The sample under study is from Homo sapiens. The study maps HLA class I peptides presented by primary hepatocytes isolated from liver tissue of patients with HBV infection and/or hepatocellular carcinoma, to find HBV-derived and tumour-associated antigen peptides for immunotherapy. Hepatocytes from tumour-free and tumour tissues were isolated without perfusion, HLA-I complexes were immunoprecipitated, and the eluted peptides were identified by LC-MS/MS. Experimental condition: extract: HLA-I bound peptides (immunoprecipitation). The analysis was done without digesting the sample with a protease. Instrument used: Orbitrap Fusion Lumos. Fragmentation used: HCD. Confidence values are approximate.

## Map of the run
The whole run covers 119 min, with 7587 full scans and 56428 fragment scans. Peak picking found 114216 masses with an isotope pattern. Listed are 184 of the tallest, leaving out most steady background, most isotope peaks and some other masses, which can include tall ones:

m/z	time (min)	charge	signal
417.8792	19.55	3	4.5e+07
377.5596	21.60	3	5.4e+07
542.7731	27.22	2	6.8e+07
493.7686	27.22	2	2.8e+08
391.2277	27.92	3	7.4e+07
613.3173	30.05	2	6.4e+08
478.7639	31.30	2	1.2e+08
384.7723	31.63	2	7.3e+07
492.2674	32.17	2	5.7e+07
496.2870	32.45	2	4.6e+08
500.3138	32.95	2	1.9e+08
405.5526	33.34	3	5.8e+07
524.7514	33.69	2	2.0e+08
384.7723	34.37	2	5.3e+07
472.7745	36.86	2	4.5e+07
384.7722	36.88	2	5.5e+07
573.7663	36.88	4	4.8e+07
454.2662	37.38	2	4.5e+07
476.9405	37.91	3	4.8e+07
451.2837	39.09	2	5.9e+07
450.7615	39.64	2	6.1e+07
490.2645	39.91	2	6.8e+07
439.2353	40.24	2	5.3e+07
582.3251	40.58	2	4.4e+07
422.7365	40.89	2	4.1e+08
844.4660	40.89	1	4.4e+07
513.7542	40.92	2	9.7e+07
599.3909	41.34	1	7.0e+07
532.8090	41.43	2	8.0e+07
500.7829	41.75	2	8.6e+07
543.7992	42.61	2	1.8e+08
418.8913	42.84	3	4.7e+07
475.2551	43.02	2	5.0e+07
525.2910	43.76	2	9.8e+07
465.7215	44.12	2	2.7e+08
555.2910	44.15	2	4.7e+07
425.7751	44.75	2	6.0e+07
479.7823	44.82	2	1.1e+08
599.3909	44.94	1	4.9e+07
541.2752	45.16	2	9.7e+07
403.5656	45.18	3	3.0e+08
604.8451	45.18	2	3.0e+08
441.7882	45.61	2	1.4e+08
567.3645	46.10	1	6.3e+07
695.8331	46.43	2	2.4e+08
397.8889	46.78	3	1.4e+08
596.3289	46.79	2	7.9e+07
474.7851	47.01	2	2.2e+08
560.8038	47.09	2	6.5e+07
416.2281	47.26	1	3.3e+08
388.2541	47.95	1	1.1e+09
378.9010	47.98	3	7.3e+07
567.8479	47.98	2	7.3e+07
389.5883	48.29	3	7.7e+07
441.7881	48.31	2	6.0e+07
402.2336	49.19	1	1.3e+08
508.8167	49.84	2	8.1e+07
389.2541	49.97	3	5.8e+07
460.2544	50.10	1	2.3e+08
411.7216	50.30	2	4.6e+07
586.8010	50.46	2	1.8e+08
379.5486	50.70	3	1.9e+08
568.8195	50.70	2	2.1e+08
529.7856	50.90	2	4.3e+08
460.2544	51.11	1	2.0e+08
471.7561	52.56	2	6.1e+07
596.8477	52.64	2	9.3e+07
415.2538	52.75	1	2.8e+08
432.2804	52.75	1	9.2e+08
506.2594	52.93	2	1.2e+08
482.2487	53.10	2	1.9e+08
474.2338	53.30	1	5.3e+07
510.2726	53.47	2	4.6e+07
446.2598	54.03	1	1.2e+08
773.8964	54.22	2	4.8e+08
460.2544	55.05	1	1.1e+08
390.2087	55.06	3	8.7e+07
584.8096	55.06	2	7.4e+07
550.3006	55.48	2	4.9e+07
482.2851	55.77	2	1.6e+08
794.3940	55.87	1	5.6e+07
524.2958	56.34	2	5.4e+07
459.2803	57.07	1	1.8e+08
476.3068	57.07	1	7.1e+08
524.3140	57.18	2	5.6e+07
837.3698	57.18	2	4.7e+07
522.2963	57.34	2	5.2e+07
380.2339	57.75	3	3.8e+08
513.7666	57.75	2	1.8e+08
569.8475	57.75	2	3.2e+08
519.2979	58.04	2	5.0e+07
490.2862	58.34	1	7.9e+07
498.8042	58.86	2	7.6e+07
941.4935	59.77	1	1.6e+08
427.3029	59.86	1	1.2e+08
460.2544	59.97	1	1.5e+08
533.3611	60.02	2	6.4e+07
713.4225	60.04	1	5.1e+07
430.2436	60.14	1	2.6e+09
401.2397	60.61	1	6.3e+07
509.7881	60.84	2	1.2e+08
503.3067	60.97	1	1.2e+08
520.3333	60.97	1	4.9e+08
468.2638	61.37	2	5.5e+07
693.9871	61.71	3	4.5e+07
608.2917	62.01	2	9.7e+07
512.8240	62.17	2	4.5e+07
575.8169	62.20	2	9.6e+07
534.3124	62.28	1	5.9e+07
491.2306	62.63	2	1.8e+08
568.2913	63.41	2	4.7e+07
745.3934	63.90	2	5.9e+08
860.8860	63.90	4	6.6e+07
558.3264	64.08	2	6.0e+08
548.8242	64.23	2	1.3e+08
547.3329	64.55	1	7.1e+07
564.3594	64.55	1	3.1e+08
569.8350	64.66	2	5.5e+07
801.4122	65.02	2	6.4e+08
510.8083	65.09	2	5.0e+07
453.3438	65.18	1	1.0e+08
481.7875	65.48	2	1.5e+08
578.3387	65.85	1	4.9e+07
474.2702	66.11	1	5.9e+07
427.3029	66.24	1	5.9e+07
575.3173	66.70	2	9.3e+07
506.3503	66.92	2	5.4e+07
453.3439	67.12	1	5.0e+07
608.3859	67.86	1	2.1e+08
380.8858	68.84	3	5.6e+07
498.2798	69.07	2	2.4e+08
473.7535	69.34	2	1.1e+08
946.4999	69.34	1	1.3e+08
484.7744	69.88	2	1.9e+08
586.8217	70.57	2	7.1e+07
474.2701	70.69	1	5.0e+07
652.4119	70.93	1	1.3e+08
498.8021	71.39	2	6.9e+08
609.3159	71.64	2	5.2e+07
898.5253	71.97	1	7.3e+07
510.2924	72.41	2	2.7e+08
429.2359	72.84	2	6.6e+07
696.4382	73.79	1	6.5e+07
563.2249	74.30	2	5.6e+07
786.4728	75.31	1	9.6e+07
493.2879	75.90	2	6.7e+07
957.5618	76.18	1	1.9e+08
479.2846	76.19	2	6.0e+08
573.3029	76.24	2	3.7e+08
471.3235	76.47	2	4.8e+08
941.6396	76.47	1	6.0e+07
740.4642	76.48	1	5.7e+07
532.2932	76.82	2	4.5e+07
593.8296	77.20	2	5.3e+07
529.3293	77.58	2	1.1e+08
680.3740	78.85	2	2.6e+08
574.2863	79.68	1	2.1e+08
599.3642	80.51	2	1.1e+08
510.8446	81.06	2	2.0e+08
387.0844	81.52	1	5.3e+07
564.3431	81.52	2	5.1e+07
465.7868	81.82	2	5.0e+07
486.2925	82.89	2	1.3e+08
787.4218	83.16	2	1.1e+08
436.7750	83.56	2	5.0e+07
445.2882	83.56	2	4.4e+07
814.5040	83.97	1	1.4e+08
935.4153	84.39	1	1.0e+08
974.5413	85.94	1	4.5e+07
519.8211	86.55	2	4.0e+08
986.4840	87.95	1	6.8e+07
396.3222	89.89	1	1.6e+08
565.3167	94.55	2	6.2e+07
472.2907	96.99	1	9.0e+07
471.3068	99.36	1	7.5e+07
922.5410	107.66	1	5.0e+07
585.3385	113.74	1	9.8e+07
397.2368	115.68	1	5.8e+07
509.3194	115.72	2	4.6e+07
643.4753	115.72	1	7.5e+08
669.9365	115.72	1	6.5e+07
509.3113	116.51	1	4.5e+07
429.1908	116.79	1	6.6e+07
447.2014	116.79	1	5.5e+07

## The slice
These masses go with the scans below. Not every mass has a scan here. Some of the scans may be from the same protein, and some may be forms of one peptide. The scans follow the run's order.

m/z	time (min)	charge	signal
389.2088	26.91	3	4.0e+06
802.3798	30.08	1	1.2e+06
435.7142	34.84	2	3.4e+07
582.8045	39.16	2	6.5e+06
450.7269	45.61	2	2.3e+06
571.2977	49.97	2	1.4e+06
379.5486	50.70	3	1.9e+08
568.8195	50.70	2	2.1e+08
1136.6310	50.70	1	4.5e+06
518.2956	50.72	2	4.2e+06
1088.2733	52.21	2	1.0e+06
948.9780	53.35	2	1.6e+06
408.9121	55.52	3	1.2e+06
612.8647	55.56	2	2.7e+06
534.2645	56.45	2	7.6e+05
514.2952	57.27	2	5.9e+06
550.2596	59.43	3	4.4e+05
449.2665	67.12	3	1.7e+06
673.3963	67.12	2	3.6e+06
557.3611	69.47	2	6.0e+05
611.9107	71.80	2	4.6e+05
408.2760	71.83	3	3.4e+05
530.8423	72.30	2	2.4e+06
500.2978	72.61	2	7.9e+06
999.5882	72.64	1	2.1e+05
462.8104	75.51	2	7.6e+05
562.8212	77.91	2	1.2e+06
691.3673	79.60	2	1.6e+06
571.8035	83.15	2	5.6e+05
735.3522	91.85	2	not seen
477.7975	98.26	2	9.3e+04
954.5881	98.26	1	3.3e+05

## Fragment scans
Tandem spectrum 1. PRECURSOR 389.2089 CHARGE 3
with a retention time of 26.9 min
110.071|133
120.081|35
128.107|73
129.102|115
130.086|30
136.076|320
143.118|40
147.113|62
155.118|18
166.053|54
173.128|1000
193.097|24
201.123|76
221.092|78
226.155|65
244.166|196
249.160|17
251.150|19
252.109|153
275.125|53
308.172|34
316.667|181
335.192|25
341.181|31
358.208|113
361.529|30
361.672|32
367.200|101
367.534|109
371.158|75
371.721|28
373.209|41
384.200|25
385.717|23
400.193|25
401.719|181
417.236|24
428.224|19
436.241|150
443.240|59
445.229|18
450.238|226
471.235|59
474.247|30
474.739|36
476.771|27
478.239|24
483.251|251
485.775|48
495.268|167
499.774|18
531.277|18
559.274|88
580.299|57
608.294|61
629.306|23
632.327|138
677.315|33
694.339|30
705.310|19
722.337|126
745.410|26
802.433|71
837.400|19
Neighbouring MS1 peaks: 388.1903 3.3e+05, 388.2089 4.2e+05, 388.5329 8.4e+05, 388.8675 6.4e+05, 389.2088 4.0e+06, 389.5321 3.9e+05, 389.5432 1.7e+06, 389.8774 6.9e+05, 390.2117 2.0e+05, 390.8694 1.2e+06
Labelled peaks:
ion	m/z
H immonium	110.071
y(1)-H2O	129.102
y(1)-NH3	130.086
Y immonium	136.076
y(1)	147.113
a(2)	173.128
internal YG-CO	193.097
b(2)	201.123
internal YG	221.092
y(2)-H2O	226.155
y(2)	244.166
internal LH	251.150
internal HN	252.109
internal HH	275.125
internal GLH	308.172
y(5)++	316.667
y(3)-NH3	341.181
y(3)	358.208
y(6)++	373.209
y(7)++	401.719
internal GLHH	445.229
internal YGLH	471.235
y(8)-NH3++	474.739
y(4)-NH3	478.239
y(8)++	483.251
y(4)	495.268
y(9)-NH3++	531.277
y(5)	632.327
y(6)	745.410
y(7)	802.433
What it could be: {"SIYGLHHNPK": "near certain, 99%"}
Protein: Cytochrome P450 4A11 (CYP4A11, Q02928) (or a close relative)

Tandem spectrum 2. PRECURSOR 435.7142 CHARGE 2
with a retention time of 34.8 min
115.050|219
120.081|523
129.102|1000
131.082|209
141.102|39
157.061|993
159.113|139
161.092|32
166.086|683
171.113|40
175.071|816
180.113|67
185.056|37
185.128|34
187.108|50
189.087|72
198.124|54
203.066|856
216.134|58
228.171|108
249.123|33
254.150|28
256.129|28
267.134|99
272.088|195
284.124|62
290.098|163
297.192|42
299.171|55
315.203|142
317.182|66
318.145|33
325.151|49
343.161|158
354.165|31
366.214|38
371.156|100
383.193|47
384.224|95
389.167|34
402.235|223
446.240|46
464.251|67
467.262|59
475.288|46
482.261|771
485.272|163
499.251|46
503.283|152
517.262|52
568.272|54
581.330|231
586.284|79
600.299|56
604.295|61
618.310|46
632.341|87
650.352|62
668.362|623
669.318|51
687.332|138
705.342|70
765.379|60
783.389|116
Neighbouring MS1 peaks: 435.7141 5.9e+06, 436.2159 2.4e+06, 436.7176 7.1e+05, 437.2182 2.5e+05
Labelled peaks:
ion	m/z
F immonium	120.081
internal SV-CO	159.113
internal ST-CO	161.092
y(1)	166.086
a(2)	175.071
b(2)-H2O	185.056
internal SV	187.108
internal ST	189.087
internal KS-H2O	198.124
b(2)	203.066
internal KS	216.134
internal VK	228.171
y(2)-H2O	249.123
y(2)	267.134
b(3)-H2O	272.088
b(3)	290.098
internal SVK-H2O	297.192
internal KST-H2O	299.171
internal SVK	315.203
internal KST	317.182
y(3)	354.165
b(4)-H2O	371.156
y(7)-H2O++	383.193
b(4)	389.167
internal SVKS	402.235
y(4)-H2O	464.251
y(4)	482.261
b(5)-H2O	499.251
b(5)	517.262
y(5)	581.330
b(6)-H2O	586.284
b(6)	604.295
y(6)-H2O	650.352
y(6)	668.362
b(7)-H2O	687.332
b(7)	705.342
y(7)-H2O	765.379
y(7)	783.389
What it could be: {"SDSVKSTF": "near certain, 99%"}
Protein: Cell cycle progression protein 1 (CCPG1, Q9ULG6)

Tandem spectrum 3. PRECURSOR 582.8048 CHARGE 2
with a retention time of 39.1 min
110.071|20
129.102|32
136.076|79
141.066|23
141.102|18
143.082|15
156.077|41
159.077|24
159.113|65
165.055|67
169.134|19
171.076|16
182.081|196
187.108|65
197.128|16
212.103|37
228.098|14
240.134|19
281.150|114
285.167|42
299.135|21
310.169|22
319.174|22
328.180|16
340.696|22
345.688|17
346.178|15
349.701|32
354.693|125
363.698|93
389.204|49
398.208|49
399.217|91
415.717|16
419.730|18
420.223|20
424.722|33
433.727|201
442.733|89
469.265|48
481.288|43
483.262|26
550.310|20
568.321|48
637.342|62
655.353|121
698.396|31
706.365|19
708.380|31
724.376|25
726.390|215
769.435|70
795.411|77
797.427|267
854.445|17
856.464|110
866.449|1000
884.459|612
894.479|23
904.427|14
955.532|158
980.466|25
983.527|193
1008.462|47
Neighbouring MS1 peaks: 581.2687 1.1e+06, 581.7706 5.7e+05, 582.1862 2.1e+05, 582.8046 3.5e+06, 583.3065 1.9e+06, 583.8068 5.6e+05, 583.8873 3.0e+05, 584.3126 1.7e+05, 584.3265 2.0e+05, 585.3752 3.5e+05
Labelled peaks:
ion	m/z
Y immonium	136.076
internal SA-H2O	141.066
internal AA	143.082
internal SA	159.077
internal VS-CO	159.113
internal PV-CO	169.134
y(1)	182.081
internal VS	187.108
internal PV	197.128
y(2)	281.150
b(3)	285.167
b(7)-H2O++	319.174
b(7)++	328.180
b(8)-H2O++	354.693
b(8)++	363.698
b(9)++	399.217
b(10)-H2O++	433.727
b(10)++	442.733
b(5)	481.288
b(11)-H2O++	483.262
b(6)-H2O	550.310
b(6)	568.321
b(7)-H2O	637.342
b(7)	655.353
a(8)	698.396
b(8)-H2O	708.380
b(8)	726.390
a(9)	769.435
b(9)	797.427
a(10)	856.464
b(10)-H2O	866.449
b(10)	884.459
a(11)	955.532
b(11)	983.527
What it could be: {"GARPVSSAASVY": "near certain, 99%"}
Protein: Keratin, type I cytoskeletal 18 (KRT18, P05783) (or a close relative)

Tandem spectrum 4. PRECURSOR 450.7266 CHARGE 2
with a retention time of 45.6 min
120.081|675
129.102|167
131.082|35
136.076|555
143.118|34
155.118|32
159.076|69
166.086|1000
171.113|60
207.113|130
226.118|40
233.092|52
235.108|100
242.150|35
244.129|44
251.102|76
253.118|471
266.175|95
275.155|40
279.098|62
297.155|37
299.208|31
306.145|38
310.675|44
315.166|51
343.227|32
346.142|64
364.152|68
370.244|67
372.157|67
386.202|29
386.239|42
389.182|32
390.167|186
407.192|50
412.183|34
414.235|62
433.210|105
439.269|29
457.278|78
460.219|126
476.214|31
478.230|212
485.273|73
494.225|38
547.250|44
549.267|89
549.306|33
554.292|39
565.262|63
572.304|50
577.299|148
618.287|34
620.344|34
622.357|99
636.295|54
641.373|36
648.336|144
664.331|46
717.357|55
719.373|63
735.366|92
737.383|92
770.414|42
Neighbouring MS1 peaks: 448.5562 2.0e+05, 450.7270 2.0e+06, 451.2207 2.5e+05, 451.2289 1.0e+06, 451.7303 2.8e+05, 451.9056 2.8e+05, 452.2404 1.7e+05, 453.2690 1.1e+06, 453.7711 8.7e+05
Labelled peaks:
ion	m/z
F immonium	120.081
internal AS-CO	131.082
Y immonium	136.076
internal AV-CO	143.118
internal AS	159.076
y(1)	166.086
internal AV	171.113
y(2)-H2O	235.108
internal AVA	242.150
internal DK	244.129
a(2)	251.102
y(2)	253.118
b(2)	279.098
internal KAV	299.208
y(3)-H2O	306.145
internal DKA	315.166
internal KAVA	370.244
b(3)-H2O	389.182
b(3)-NH3	390.167
b(3)	407.192
internal DKAV	414.235
b(4)-H2O	460.219
b(4)	478.230
a(5)	549.306
b(5)	577.299
a(6)	620.344
y(6)	622.357
b(6)	648.336
b(7)-H2O	717.357
y(7)-H2O	719.373
b(7)	735.366
y(7)	737.383
What it could be: {"YDKAVASF": "near certain, 99%"}
Protein: Survival motor neuron protein (SMN1, Q16637)

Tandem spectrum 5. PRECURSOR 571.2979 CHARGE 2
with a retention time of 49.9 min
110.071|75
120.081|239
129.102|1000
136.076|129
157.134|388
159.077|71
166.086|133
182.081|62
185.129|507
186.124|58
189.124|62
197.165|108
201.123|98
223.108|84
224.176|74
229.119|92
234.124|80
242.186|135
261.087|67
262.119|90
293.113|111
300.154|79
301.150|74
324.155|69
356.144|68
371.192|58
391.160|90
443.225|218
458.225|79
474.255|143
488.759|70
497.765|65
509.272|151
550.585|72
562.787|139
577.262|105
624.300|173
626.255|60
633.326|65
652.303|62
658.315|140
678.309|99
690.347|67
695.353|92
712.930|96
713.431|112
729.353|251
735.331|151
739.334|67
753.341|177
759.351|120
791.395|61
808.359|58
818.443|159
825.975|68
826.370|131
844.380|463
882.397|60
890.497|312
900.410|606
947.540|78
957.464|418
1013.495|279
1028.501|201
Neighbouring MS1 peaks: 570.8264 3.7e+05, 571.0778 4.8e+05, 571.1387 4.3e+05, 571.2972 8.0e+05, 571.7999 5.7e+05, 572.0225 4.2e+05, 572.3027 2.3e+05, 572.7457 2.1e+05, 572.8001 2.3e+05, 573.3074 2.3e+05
Labelled peaks:
ion	m/z
F immonium	120.081
y(1)	166.086
y(2)	223.108
b(2)-H2O	224.176
b(2)	242.186
internal DGK	301.150
y(3)	324.155
b(9)++	488.759
y(5)	509.272
p-NH3++	562.787
y(6)	624.300
b(5)	633.326
b(6)	690.347
y(7)-H2O	735.331
y(7)	753.341
b(7)	818.443
y(8)-H2O	882.397
y(8)	900.410
y(9)	1013.495
What it could be: {"KLFEDGKTGF": "near certain, 99%"}
Protein: Probable ATP-dependent RNA helicase DDX52 (DDX52, Q9Y2R4)

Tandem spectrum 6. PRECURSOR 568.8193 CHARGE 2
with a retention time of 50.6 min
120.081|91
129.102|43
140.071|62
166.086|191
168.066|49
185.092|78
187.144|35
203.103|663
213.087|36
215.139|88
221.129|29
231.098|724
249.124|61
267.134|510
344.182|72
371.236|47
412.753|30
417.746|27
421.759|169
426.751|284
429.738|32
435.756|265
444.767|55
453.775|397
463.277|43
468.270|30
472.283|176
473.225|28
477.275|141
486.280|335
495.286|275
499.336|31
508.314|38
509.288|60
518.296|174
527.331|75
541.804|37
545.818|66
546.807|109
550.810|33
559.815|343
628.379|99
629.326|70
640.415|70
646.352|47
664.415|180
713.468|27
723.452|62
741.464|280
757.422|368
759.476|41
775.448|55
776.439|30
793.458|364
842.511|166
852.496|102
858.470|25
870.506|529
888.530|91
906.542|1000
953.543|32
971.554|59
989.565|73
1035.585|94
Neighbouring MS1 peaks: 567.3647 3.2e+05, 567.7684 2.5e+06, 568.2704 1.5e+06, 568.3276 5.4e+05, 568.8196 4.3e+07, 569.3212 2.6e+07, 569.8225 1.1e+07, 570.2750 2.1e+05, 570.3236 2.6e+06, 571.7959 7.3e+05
Labelled peaks:
ion	m/z
F immonium	120.081
y(1)	166.086
internal LT-CO	187.144
a(2)	203.103
b(2)-H2O	213.087
internal LT	215.139
b(2)	231.098
y(2)-H2O	249.124
y(2)	267.134
b(3)	344.182
b(7)-H2O++	426.751
b(7)++	435.756
y(7)-H2O++	444.767
y(7)++	453.775
b(4)	473.225
b(8)-H2O++	477.275
b(8)++	486.280
internal RKLT	499.336
y(4)	508.314
y(8)-H2O++	509.288
y(8)++	518.296
internal LERK	527.331
p-H2O++	559.815
b(5)	629.326
y(5)	664.415
b(6)	757.422
y(6)-H2O	775.448
y(6)-NH3	776.439
y(6)	793.458
a(7)	842.511
b(7)-H2O	852.496
b(7)	870.506
y(7)-H2O	888.530
y(7)	906.542
b(8)-H2O	953.543
b(8)	971.554
y(8)	1035.585
What it could be: {"TELERKLTF": "near certain, 99%"}
Protein: Cell cycle progression protein 1 (CCPG1, Q9ULG6)

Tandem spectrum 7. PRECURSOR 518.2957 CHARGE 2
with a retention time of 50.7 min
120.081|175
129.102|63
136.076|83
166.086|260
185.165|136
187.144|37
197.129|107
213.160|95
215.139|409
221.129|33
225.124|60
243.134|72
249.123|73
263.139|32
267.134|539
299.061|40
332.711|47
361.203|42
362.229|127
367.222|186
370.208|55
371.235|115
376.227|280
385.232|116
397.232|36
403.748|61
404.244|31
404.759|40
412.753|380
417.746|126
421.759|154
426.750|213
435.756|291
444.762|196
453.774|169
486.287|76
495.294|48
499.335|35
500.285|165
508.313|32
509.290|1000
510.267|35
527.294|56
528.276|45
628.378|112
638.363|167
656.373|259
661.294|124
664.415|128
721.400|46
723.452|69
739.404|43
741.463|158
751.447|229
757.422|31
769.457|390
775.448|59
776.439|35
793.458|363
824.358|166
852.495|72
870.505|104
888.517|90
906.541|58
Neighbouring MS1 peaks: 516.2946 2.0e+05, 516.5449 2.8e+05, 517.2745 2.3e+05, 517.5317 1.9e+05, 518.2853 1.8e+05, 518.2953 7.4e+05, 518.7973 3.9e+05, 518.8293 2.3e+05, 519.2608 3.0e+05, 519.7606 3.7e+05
Against scan 6, this peptide measures about 101.05 Da lighter. Recurring here: scan 6's y(1), y(2), y(4), y(5), y(6), y(7) and y(7)++. Shifted by that mass, divided by the ion's charge: that scan's b(3) to 243.134 (b(2) here), b(5) to 528.276 (b(4) here), b(6) to 656.373 (b(5) here), b(7) to 769.457 (b(6) here), b(7)++ to 385.232 (b(6)++ here).
Labelled peaks:
ion	m/z
F immonium	120.081
y(1)	166.086
a(2)	215.139
b(2)-H2O	225.124
b(2)	243.134
y(2)-H2O	249.123
y(2)	267.134
y(5)++	332.711
b(6)-H2O++	376.227
b(6)++	385.232
y(6)++	397.232
b(7)-H2O++	426.750
b(7)++	435.756
y(7)++	453.774
internal RKLT	499.335
a(4)	500.285
y(4)	508.313
p-H2O++	509.290
b(4)-H2O	510.267
b(4)	528.276
a(5)	628.378
b(5)-H2O	638.363
b(5)	656.373
y(5)	664.415
a(6)	741.463
b(6)-H2O	751.447
b(6)	769.457
y(6)-H2O	775.448
y(6)	793.458
b(7)-H2O	852.495
b(7)	870.505
y(7)	906.541
What it could be: {"ELERKLTF": "near certain, 99%"}
Protein: Cell cycle progression protein 1 (CCPG1, Q9ULG6)

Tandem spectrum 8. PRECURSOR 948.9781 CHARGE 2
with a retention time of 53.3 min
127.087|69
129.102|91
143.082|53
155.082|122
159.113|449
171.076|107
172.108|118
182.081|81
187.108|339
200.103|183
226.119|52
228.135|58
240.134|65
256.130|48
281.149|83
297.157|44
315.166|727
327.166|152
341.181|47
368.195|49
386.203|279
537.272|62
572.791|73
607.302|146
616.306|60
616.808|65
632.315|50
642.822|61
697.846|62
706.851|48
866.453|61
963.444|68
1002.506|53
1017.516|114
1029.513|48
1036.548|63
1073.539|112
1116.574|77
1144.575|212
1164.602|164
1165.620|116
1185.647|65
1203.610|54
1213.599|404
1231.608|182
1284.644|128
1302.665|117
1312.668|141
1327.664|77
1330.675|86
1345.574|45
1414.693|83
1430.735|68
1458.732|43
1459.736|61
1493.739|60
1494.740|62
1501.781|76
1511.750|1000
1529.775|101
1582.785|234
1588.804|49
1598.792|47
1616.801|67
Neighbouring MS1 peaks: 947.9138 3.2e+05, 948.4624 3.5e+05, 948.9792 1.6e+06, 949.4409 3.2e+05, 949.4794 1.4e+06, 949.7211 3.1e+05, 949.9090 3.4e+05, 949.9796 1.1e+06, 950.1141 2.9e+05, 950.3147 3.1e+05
Against scan 3, the neutral mass is about 732.35 Da heavier. The peaks in common include scan 3's y(1) and y(2). Shifted by that mass: that scan's b(3) to 1017.516 (b(10) here), b(8) to 1458.732 (b(15) here), b(9) to 1529.775 (b(16) here), b(10) to 1616.801 (b(17) here).
Labelled peaks:
ion	m/z
internal AA	143.082
a(2)	159.113
internal QA-CO	172.108
y(1)	182.081
b(2)	187.108
internal QA	200.103
internal VQ	228.135
internal APS	256.130
y(2)	281.149
b(3)-H2O	297.157
b(3)	315.166
b(4)-H2O	368.195
b(4)	386.203
internal PSYGAR	632.315
b(10)	1017.516
y(10)	1036.548
y(12)	1164.602
y(13)	1327.664
y(14)	1414.693
a(15)	1430.735
b(15)	1458.732
b(15) iso1	1459.736
y(15)-H2O	1493.739
y(15)-H2O iso1	1494.740
a(16)	1501.781
y(15)	1511.750
b(16)	1529.775
y(16)	1582.785
a(17)	1588.804
b(17)-H2O	1598.792
b(17)	1616.801
What it could be: {"SVQAPSYGARPVSSAASVY": "near certain, 99%"}
Protein: Keratin, type I cytoskeletal 18 (KRT18, P05783) (or a close relative)

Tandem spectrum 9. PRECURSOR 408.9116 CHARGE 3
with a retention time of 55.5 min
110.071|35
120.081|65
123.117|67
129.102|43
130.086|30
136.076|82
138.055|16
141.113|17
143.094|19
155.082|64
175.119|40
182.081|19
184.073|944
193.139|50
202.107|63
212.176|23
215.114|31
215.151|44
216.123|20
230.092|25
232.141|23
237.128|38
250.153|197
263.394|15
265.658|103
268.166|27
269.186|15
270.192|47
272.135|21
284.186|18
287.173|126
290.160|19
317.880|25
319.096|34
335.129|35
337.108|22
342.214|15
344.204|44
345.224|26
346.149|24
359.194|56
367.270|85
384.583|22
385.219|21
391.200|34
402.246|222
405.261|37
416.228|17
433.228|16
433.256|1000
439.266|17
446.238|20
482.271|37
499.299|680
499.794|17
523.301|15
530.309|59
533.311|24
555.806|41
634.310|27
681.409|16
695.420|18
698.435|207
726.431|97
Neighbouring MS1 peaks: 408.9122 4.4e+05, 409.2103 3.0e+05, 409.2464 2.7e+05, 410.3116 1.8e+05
Labelled peaks:
ion	m/z
Y immonium	136.076
internal PG	155.082
y(1)	175.119
y(2)-NH3	215.114
y(2)	232.141
y(5)++	250.153
b(4)++	265.658
internal PGI	268.166
b(2)	270.192
y(3)	345.224
y(4)-NH3	385.219
y(4)	402.246
a(3)	405.261
b(3)-NH3	416.228
b(3)	433.256
y(5)-NH3	482.271
y(5)	499.299
b(4)	530.309
y(7)	695.420
a(6)	698.435
b(6)	726.431
What it could be: {"RLYPPVPGIGR": "near certain, 99%"}
Protein: Cytochrome P450 4A11 (CYP4A11, Q02928) (or a close relative)

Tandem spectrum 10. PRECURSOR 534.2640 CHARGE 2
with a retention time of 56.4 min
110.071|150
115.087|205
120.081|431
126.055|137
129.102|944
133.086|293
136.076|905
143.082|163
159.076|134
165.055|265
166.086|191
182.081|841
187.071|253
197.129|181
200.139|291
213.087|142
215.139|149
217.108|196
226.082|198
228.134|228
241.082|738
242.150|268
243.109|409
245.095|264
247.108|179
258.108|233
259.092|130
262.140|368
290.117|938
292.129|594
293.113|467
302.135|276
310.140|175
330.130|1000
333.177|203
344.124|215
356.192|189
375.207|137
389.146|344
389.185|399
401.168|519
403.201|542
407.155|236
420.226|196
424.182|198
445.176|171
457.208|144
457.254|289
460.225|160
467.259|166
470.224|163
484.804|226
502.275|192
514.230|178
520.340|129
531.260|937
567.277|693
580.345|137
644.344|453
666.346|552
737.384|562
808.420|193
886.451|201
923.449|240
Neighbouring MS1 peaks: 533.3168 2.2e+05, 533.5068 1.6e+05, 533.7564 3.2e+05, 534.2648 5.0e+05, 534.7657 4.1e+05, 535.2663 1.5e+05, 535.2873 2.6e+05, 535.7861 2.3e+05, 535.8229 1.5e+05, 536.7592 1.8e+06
Labelled peaks:
ion	m/z
a(2)	115.087
Y immonium	136.076
b(2)	143.082
y(1)	182.081
b(3)	290.117
y(2)-H2O	292.129
y(2)-NH3	293.113
y(2)	310.140
internal QIN	356.192
a(4)	375.207
internal M(ox)LQ	389.185
b(4)	403.201
y(3)-NH3	407.155
y(3)	424.182
internal AM(ox)LQ	460.225
b(5)-CH4SO	467.259
b(5)-NH3	514.230
b(5)	531.260
b(6)-CH4SO	580.345
b(6)	644.344
b(8)	886.451
What it could be: {"AAM(ox)LQINQY": "near certain, 99%"}
Protein: E3 ubiquitin-protein ligase synoviolin (SYVN1, Q86TM6)

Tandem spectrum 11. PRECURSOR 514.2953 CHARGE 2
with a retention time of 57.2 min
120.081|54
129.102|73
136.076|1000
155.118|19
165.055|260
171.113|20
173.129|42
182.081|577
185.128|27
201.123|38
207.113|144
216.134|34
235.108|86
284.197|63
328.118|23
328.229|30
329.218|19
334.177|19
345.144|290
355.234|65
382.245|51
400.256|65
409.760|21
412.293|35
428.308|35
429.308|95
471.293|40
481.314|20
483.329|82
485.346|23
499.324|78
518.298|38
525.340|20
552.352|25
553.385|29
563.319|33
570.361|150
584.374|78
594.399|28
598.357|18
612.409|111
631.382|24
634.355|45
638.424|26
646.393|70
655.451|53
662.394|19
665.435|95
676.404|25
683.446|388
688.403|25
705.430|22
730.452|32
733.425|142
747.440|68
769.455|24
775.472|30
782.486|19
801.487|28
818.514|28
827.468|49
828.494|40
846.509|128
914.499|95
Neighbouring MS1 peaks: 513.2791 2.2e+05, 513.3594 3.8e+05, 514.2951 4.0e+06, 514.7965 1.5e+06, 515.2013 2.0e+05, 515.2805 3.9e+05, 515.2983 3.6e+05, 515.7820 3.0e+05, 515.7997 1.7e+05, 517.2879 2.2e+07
Labelled peaks:
ion	m/z
Y immonium	136.076
internal VA	171.113
a(2)	173.129
y(1)	182.081
internal AL	185.128
b(2)	201.123
internal AY-CO	207.113
internal SK	216.134
internal AY	235.108
internal ALV	284.197
b(3)	329.218
internal VAY	334.177
y(2)	345.144
internal ALVA	355.234
b(4)-H2O	382.245
b(4)	400.256
internal KALV	412.293
b(6)-H2O	594.399
b(6)	612.409
a(7)	655.451
b(7)-H2O	665.435
b(7)	683.446
a(8)	818.514
y(7)	827.468
b(8)-H2O	828.494
b(8)	846.509
y(8)	914.499
What it could be: {"ISKALVAYY": "very likely, 95%", "ISKAVLAYY": "long shot, 5%"}
The order of two neighbouring residues is in doubt.
Protein: Small ribosomal subunit protein uS9 (RPS16, P62249)

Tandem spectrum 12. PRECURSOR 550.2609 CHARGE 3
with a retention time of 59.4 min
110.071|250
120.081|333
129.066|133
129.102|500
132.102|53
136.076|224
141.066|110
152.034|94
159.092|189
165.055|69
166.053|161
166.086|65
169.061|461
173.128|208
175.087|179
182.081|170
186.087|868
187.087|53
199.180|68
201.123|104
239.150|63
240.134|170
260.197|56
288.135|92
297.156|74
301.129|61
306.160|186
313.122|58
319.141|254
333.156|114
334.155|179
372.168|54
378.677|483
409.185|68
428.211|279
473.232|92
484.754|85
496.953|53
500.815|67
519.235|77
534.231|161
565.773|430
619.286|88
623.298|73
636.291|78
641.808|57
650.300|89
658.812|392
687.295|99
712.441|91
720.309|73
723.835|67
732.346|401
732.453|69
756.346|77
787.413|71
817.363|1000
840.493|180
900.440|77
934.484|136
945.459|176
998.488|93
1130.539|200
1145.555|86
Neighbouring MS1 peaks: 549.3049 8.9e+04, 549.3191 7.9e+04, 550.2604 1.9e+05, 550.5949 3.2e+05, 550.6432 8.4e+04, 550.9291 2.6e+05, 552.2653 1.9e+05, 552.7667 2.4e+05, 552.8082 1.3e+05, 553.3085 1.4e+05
Labelled peaks:
ion	m/z
H immonium	110.071
F immonium	120.081
Y immonium	136.076
W immonium	159.092
b(2)-NH3	169.061
y(1)	182.081
b(2)	186.087
y(2)-H2O	301.129
internal FW-CO	306.160
y(2)	319.141
b(3)	333.156
internal FW	334.155
internal WGQ	372.168
y(6)++	409.185
y(7)++	473.232
b(4)	519.235
y(4)	534.231
y(9)++	565.773
internal PWSQH	636.291
y(10)-NH3++	650.300
y(10)++	658.812
b(6)-NH3	687.295
y(5)	720.309
y(11)-NH3++	723.835
y(11)++	732.346
y(6)	817.363
y(7)	945.459
y(9)	1130.539
What it could be: {"GQFWGQKPWSQHY": "near certain, 99%"}
Protein: Heterogeneous nuclear ribonucleoprotein U (HNRNPU, Q00839)

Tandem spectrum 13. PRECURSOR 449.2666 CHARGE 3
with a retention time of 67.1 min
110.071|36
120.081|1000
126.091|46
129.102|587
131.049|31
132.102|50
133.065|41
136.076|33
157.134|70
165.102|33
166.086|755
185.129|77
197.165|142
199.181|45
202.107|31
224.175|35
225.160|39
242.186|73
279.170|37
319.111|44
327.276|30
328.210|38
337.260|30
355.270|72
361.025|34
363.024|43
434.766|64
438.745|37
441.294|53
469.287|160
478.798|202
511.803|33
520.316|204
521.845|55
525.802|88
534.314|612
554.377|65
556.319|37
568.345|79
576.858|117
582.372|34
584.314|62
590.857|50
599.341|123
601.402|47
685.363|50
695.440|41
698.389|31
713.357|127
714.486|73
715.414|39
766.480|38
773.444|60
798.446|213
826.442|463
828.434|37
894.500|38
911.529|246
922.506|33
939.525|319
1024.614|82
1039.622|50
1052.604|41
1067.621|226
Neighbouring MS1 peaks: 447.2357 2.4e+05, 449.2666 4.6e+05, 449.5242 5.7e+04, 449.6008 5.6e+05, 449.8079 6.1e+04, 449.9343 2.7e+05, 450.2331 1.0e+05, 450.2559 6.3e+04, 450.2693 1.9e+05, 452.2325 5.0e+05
Labelled peaks:
ion	m/z
F immonium	120.081
y(1)	166.086
b(2)-H2O	224.175
b(2)-NH3	225.160
b(2)	242.186
y(2)	279.170
a(3)	327.276
b(3)-H2O	337.260
b(3)	355.270
b(7)++	434.766
internal LRAQ	469.287
b(9)-NH3++	525.802
b(9)++	534.314
b(10)++	590.857
b(5)	599.341
a(9)	1039.622
b(9)	1067.621
What it could be: {"KIIEDLRAQIF": "near certain, 99%"}
Protein: Keratin, type I cytoskeletal 18 (KRT18, P05783) (or a close relative)

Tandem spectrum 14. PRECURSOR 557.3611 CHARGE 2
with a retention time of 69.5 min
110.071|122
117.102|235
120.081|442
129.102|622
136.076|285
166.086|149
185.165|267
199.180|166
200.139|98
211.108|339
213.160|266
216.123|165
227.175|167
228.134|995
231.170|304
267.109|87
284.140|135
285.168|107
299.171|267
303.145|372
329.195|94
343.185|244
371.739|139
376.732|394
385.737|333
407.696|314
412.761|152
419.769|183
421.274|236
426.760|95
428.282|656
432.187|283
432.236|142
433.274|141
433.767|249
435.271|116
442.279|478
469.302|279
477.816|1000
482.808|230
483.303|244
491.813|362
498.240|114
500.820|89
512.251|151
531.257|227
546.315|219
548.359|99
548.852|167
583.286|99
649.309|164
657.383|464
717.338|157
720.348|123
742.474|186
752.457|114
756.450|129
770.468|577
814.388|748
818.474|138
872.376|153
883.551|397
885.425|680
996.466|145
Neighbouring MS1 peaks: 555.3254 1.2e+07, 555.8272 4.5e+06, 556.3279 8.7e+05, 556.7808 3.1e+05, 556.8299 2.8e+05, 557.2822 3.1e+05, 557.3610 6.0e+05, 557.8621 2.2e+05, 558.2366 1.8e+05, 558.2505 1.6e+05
Labelled peaks:
ion	m/z
F immonium	120.081
y(2)-H2O	213.160
y(2)	231.170
b(2)	285.168
b(5)++	329.195
b(6)-H2O++	376.732
b(6)++	385.737
b(3)	432.236
b(7)-H2O++	433.274
b(7)-NH3++	433.767
b(7)++	442.279
b(8)-H2O++	482.808
b(8)-NH3++	483.303
b(8)++	491.813
p-H2O++	548.359
p-NH3++	548.852
b(5)	657.383
a(6)	742.474
b(6)-H2O	752.457
b(6)	770.468
b(7)	883.551
What it could be: {"QRFPKILVL": "near certain, 98%"}
Protein: Ubiquitin carboxyl-terminal hydrolase 2 (USP2, O75604)
Probable co-eluting peptide: VQAPWVEHF/2 at m/z 556.78, with y(1) 166.086, b(2) 228.134, b(3) 299.171, y(2) 303.145, y(3) 432.187, y(4) 531.257, y(5) 717.338, y(6) 814.388, y(7) 885.425

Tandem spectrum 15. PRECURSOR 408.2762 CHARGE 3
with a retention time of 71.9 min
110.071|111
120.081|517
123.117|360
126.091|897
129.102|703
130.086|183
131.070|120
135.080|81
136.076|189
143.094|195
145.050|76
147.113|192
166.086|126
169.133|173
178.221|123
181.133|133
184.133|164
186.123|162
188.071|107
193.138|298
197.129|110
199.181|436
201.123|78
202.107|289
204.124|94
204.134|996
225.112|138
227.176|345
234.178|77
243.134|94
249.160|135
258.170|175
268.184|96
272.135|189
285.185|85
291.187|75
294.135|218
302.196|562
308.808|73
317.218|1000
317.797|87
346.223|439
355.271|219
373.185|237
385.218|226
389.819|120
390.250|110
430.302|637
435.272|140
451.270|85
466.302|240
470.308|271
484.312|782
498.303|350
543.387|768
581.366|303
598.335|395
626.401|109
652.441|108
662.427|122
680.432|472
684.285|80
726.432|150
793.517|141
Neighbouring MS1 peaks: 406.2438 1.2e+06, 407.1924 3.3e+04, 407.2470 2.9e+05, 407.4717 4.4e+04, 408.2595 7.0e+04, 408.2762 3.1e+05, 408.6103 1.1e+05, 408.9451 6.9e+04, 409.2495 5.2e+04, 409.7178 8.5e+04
Labelled peaks:
ion	m/z
y(1)-H2O	129.102
y(1)-NH3	130.086
y(1)	147.113
b(3)-H2O++	169.133
y(2)-H2O	186.123
y(2)	204.134
b(5)++	291.187
y(3)	317.218
b(3)	355.271
y(4)	430.302
b(4)-H2O	466.302
b(4)	484.312
y(5)	543.387
b(5)	581.366
a(6)	652.441
b(6)-H2O	662.427
b(6)	680.432
b(7)	793.517
What it could be: {"KLLEPVLLLGK": "near certain, 99%"}
Protein: Small ribosomal subunit protein uS9 (RPS16, P62249)

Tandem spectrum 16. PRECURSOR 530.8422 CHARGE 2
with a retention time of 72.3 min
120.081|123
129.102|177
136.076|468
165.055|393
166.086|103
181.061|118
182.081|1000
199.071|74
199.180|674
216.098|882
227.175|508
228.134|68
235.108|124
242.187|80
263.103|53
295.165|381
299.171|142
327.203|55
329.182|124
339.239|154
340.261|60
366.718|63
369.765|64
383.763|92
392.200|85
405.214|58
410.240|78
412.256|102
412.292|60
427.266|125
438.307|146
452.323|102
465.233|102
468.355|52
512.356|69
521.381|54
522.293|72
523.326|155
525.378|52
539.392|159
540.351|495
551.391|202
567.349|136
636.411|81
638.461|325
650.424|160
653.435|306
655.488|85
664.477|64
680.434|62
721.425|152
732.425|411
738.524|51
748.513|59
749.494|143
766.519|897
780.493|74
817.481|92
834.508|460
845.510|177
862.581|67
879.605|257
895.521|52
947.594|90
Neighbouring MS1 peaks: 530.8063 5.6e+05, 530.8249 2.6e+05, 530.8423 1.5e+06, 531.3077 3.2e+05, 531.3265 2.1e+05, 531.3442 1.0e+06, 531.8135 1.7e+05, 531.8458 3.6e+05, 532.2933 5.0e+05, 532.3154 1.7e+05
Labelled peaks:
ion	m/z
Y immonium	136.076
y(1)	182.081
a(2)	199.180
b(2)	227.175
internal VQ	228.134
internal IK	242.187
y(2)	295.165
internal AVQ	299.171
b(3)	340.261
b(7)++	383.763
y(3)-H2O	405.214
internal AVQL	412.256
internal IKAV	412.292
internal KAVQ	427.266
b(4)	468.355
b(5)-H2O	521.381
y(4)	522.293
b(5)	539.392
b(6)	638.461
y(6)	721.425
a(7)	738.524
b(7)-H2O	748.513
b(7)-NH3	749.494
b(7)	766.519
y(7)-NH3	817.481
y(7)	834.508
b(8)-NH3	862.581
b(8)	879.605
y(8)	947.594
What it could be: {"LLIKAVQLY": "near certain, 99%"}
Protein: Cytochrome P450 4A11 (CYP4A11, Q02928)

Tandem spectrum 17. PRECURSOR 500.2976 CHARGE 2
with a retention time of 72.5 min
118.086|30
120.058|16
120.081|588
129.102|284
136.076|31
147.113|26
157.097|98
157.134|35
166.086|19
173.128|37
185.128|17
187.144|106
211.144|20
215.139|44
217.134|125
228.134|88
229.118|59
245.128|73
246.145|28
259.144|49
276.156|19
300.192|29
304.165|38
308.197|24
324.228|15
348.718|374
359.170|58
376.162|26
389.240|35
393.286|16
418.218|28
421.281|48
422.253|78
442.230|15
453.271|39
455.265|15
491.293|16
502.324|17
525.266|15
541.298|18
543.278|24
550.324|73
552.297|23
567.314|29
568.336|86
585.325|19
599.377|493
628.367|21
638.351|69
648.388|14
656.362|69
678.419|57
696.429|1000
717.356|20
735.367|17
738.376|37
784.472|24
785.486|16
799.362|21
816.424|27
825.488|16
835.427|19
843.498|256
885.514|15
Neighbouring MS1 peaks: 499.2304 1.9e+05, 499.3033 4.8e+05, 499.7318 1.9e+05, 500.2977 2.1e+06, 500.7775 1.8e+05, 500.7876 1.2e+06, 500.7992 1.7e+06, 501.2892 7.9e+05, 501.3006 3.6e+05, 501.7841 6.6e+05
Labelled peaks:
ion	m/z
F immonium	120.081
a(2)	129.102
y(1)	147.113
b(2)	157.097
internal PL	211.144
internal FP-CO	217.134
internal FP	245.128
y(2)	276.156
y(5)++	300.192
b(3)	304.165
internal PPL	308.197
internal PLL	324.228
y(6)++	348.718
y(3)	389.240
internal PPLL	421.281
y(7)++	422.253
internal PLLE	453.271
internal FPPL	455.265
p-H2O++	491.293
y(4)	502.324
internal PPLLE	550.324
y(5)	599.377
y(6)-H2O	678.419
y(6)	696.429
y(7)-H2O	825.488
y(7)	843.498
What it could be: {"GVFPPLLEK": "near certain, 99%"}
Protein: Flavin-containing monooxygenase 3 (FMO3, P31513)

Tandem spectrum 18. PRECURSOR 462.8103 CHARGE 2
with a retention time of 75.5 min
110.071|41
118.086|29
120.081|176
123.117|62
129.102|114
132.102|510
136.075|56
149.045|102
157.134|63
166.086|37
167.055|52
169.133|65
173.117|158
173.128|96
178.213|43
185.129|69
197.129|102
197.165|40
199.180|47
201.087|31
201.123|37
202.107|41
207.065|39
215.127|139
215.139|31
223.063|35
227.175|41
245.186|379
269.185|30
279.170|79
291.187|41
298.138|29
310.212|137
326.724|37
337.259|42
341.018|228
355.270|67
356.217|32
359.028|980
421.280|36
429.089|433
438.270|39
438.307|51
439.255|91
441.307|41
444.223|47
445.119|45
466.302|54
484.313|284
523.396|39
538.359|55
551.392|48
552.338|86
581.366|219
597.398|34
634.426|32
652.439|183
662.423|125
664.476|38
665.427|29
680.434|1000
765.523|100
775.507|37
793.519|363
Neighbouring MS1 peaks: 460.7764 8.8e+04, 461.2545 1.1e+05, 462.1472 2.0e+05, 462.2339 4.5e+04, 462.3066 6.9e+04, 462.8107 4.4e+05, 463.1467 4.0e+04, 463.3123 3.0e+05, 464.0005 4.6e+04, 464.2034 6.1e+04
Against scan 15, the neutral mass is about 298.20 Da lighter. The peaks in common include scan 15's b(3), b(4), b(5), b(5)++, b(6) and b(7). Moved by the same mass: that scan's y(4) to 132.102 (y(1) here), y(5) to 245.186 (y(2) here).
Labelled peaks:
ion	m/z
y(1)	132.102
internal PV-CO	169.133
internal PV	197.129
y(2)-H2O	227.175
y(2)	245.186
b(5)++	291.187
internal PVL	310.212
b(3)-H2O	337.259
b(3)	355.270
internal LLE	356.217
internal LEPV	439.255
y(4)	441.307
b(4)-H2O	466.302
b(4)	484.313
y(5)-H2O	552.338
b(5)	581.366
a(6)	652.439
b(6)-H2O	662.423
y(6)-H2O	665.427
b(6)	680.434
a(7)	765.523
b(7)-H2O	775.507
b(7)	793.519
What it could be: {"KLLEPVLL": "near certain, 99%"}
Protein: Small ribosomal subunit protein uS9 (RPS16, P62249)

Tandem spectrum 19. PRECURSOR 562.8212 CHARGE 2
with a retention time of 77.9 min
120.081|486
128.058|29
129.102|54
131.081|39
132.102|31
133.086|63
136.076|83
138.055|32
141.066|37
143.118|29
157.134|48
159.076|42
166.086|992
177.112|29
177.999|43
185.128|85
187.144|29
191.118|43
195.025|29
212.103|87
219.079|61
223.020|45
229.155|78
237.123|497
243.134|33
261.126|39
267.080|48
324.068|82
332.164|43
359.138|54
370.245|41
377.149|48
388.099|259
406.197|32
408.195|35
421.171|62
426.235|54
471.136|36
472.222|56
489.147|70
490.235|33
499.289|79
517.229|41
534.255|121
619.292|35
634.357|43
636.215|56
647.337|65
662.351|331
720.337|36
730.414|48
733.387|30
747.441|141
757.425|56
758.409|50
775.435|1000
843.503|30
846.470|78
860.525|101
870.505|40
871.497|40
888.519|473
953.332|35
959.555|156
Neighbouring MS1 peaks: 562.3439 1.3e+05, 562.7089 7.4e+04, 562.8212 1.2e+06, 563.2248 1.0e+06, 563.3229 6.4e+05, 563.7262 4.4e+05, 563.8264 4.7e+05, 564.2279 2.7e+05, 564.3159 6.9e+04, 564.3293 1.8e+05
Labelled peaks:
ion	m/z
F immonium	120.081
Y immonium	136.076
internal IA-CO	157.134
y(1)	166.086
internal IA	185.128
y(2)	237.123
b(3)	370.245
internal EYI	406.197
internal QEY	421.171
b(4)	499.289
internal IQEY	534.255
a(5)	634.357
b(5)	662.351
a(6)	747.441
b(6)-H2O	757.425
b(6)-NH3	758.409
b(6)	775.435
a(7)	860.525
b(7)-H2O	870.505
b(7)-NH3	871.497
b(7)	888.519
b(8)	959.555
What it could be: {"KIQEYIIAF": "near certain, 99%"}
Protein: Flavin-containing monooxygenase 3 (FMO3, P31513)

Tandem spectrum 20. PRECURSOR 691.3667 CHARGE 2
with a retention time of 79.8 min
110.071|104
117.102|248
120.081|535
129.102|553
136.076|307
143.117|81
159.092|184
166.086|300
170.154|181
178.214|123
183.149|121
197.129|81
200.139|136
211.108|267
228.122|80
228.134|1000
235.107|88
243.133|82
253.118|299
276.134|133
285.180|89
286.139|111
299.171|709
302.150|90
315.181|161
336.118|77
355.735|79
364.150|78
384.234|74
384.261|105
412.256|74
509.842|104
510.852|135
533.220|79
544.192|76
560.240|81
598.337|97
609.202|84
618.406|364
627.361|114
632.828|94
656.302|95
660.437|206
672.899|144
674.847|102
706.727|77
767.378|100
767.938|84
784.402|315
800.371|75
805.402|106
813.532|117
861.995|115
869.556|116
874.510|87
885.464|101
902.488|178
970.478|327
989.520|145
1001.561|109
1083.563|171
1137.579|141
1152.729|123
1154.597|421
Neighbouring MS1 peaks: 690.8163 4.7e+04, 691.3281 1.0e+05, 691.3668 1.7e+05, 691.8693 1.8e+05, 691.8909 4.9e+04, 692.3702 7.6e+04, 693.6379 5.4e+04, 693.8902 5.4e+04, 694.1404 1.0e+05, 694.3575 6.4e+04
Labelled peaks:
ion	m/z
F immonium	120.081
W immonium	159.092
y(1)	166.086
a(2)	200.139
b(2)-NH3	211.108
b(2)	228.134
y(2)-H2O	235.107
y(2)	253.118
internal QF	276.134
b(3)	299.171
internal WK	315.181
y(3)-NH3	364.150
a(4)	384.261
b(4)	412.256
b(5)	598.337
y(10)-H2O++	632.828
y(5)	656.302
y(6)-NH3	767.378
y(6)	784.402
y(7)	970.478
b(8)	1001.561
y(8)	1083.563
y(9)-NH3	1137.579
y(9)	1154.597
What it could be: {"VQALWKQFQSF": "near certain, 99%"}
Protein: Interleukin-32 (IL32, P24001)

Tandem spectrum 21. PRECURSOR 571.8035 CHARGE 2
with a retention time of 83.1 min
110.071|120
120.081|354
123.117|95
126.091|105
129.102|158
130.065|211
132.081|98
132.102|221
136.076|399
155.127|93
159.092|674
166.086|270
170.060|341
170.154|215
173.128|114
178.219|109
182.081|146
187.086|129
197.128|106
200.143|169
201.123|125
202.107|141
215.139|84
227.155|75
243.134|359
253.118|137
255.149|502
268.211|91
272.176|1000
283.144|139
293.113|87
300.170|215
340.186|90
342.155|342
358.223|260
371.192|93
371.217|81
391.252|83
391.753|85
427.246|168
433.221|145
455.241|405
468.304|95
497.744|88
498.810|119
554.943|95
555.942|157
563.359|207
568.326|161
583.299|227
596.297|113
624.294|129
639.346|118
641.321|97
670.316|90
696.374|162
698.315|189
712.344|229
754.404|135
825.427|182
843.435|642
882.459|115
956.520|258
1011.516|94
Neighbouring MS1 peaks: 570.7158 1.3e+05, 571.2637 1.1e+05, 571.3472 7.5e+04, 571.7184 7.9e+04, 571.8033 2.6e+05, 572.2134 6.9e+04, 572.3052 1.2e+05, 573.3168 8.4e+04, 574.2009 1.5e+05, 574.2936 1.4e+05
Labelled peaks:
ion	m/z
H immonium	110.071
F immonium	120.081
y(1)	132.102
W immonium	159.092
y(2)-H2O	243.134
a(2)	272.176
b(2)	300.170
internal FGH	342.155
y(3)-H2O	371.192
b(7)-NH3++	433.221
internal LFGH	455.241
b(8)-NH3++	497.744
y(5)	639.346
b(5)	641.321
y(6)	696.374
b(6)	754.404
y(7)-H2O	825.427
y(7)	843.435
b(7)	882.459
y(8)	956.520
What it could be: {"WLFGHIQEL": "near certain, 99%"}
Protein: Cytochrome P450 4A11 (CYP4A11, Q02928)

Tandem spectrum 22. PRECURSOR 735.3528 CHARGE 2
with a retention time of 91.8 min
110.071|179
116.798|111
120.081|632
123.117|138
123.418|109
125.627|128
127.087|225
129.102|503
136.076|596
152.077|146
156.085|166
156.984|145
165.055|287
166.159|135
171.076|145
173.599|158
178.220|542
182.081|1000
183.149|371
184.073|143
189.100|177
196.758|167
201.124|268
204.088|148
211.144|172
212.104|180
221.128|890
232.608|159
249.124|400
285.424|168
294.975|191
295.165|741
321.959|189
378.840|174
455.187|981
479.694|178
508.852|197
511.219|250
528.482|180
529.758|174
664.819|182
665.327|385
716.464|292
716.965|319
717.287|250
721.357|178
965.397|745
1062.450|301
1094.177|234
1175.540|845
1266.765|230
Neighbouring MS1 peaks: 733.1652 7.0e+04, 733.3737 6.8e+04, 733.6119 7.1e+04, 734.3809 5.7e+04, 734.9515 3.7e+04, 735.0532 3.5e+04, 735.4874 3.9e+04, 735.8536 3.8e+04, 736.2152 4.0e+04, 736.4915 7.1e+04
Labelled peaks:
ion	m/z
F immonium	120.081
Y immonium	136.076
y(1)	182.081
internal PI-CO	183.149
internal PI	211.144
a(2)	221.128
b(2)	249.124
y(2)	295.165
internal PAGGGD	455.187
b(4)	511.219
b(10)	965.397
b(11)	1062.450
b(12)	1175.540
What it could be: {"TFFDPAGGGDPILY": "very likely, 90%"}
Protein: Cytochrome c oxidase subunit 1 (MT-CO1, P00395)

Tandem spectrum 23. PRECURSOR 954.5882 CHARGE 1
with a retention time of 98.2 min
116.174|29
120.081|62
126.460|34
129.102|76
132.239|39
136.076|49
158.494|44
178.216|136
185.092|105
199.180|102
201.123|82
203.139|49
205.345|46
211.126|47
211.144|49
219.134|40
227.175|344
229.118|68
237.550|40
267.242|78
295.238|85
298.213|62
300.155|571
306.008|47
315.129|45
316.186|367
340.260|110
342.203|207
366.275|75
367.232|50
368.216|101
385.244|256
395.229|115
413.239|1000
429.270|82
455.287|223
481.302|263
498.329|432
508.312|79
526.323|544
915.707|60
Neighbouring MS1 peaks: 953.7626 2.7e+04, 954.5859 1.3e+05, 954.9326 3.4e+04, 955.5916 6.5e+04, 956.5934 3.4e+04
Labelled peaks:
ion	m/z
internal PS	185.092
a(2)	199.180
y(2)-H2O	201.123
internal LP	211.144
y(2)	219.134
b(2)	227.175
internal DL	229.118
b(3)	298.213
internal LAD	300.155
y(3)	316.186
internal DLL	342.203
a(4)	385.244
b(4)-H2O	395.229
b(4)	413.239
y(4)	429.270
a(5)	498.329
b(5)-H2O	508.312
b(5)	526.323
What it could be: {"ILADLLPSL": "very likely, 95%"}
Protein: Dehydrogenase/reductase SDR family member 7B (DHRS7B, Q6IAN0)

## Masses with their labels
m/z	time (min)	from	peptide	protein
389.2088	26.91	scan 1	SIYGLHHNPK	CYP4A11 (or a close relative)
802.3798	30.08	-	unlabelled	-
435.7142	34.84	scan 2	SDSVKSTF	CCPG1
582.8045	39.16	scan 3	GARPVSSAASVY	KRT18 (or a close relative)
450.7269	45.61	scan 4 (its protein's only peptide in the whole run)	YDKAVASF	SMN1 (rests on one peptide)
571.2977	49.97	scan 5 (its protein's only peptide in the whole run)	KLFEDGKTGF	DDX52 (rests on one peptide)
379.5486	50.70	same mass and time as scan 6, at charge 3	TELERKLTF	CCPG1
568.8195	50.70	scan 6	TELERKLTF	CCPG1
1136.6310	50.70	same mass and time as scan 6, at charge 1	TELERKLTF	CCPG1
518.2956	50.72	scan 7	ELERKLTF	CCPG1
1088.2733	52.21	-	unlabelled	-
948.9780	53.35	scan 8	SVQAPSYGARPVSSAASVY	KRT18 (or a close relative)
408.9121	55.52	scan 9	RLYPPVPGIGR	CYP4A11 (or a close relative)
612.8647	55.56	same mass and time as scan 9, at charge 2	RLYPPVPGIGR	CYP4A11 (or a close relative)
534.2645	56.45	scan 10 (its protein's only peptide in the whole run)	AAM(ox)LQINQY	SYVN1 (rests on one peptide)
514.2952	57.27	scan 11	ISKALVAYY	RPS16
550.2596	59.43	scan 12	GQFWGQKPWSQHY	HNRNPU
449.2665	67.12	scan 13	KIIEDLRAQIF	KRT18 (or a close relative)
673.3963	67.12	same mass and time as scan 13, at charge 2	KIIEDLRAQIF	KRT18 (or a close relative)
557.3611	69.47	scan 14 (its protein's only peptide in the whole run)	QRFPKILVL	USP2 (rests on one peptide)
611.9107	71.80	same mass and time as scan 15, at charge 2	KLLEPVLLLGK	RPS16
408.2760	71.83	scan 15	KLLEPVLLLGK	RPS16
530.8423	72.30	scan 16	LLIKAVQLY	CYP4A11
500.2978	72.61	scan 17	GVFPPLLEK	FMO3
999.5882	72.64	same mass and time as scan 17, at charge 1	GVFPPLLEK	FMO3
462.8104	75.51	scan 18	KLLEPVLL	RPS16
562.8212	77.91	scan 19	KIQEYIIAF	FMO3
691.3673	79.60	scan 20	VQALWKQFQSF	IL32
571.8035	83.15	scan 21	WLFGHIQEL	CYP4A11
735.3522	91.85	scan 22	TFFDPAGGGDPILY	MT-CO1
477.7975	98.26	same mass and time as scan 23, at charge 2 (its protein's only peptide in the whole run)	ILADLLPSL	DHRS7B (rests on one peptide)
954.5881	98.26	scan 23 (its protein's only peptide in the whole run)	ILADLLPSL	DHRS7B (rests on one peptide)

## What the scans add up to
- Scans 1, 9, 16 and 21: 4 peptides of Cytochrome P450 4A11 (CYP4A11, Q02928). These scans cover residues 30-38, 58-66, 381-391 and 414-423 of its 519 residues. 2 of the peptides could also come from a close relative.
- Scans 2, 6 and 7: 3 peptides of Cell cycle progression protein 1 (CCPG1, Q9ULG6). These scans cover residues 432-440 and 526-533 of its 757 residues.
- Scans 3, 8 and 13: 3 peptides of Keratin, type I cytoskeletal 18 (KRT18, P05783). These scans cover residues 18-36 and 131-141 of its 430 residues.
- Scans 11, 15 and 18: 3 peptides of Small ribosomal subunit protein uS9 (RPS16, P62249). These scans cover residues 50-60 and 88-96 of its 146 residues.
- Scans 17 and 19: 2 peptides of Flavin-containing monooxygenase 3 (FMO3, P31513). These scans cover residues 86-94 and 355-363 of its 532 residues.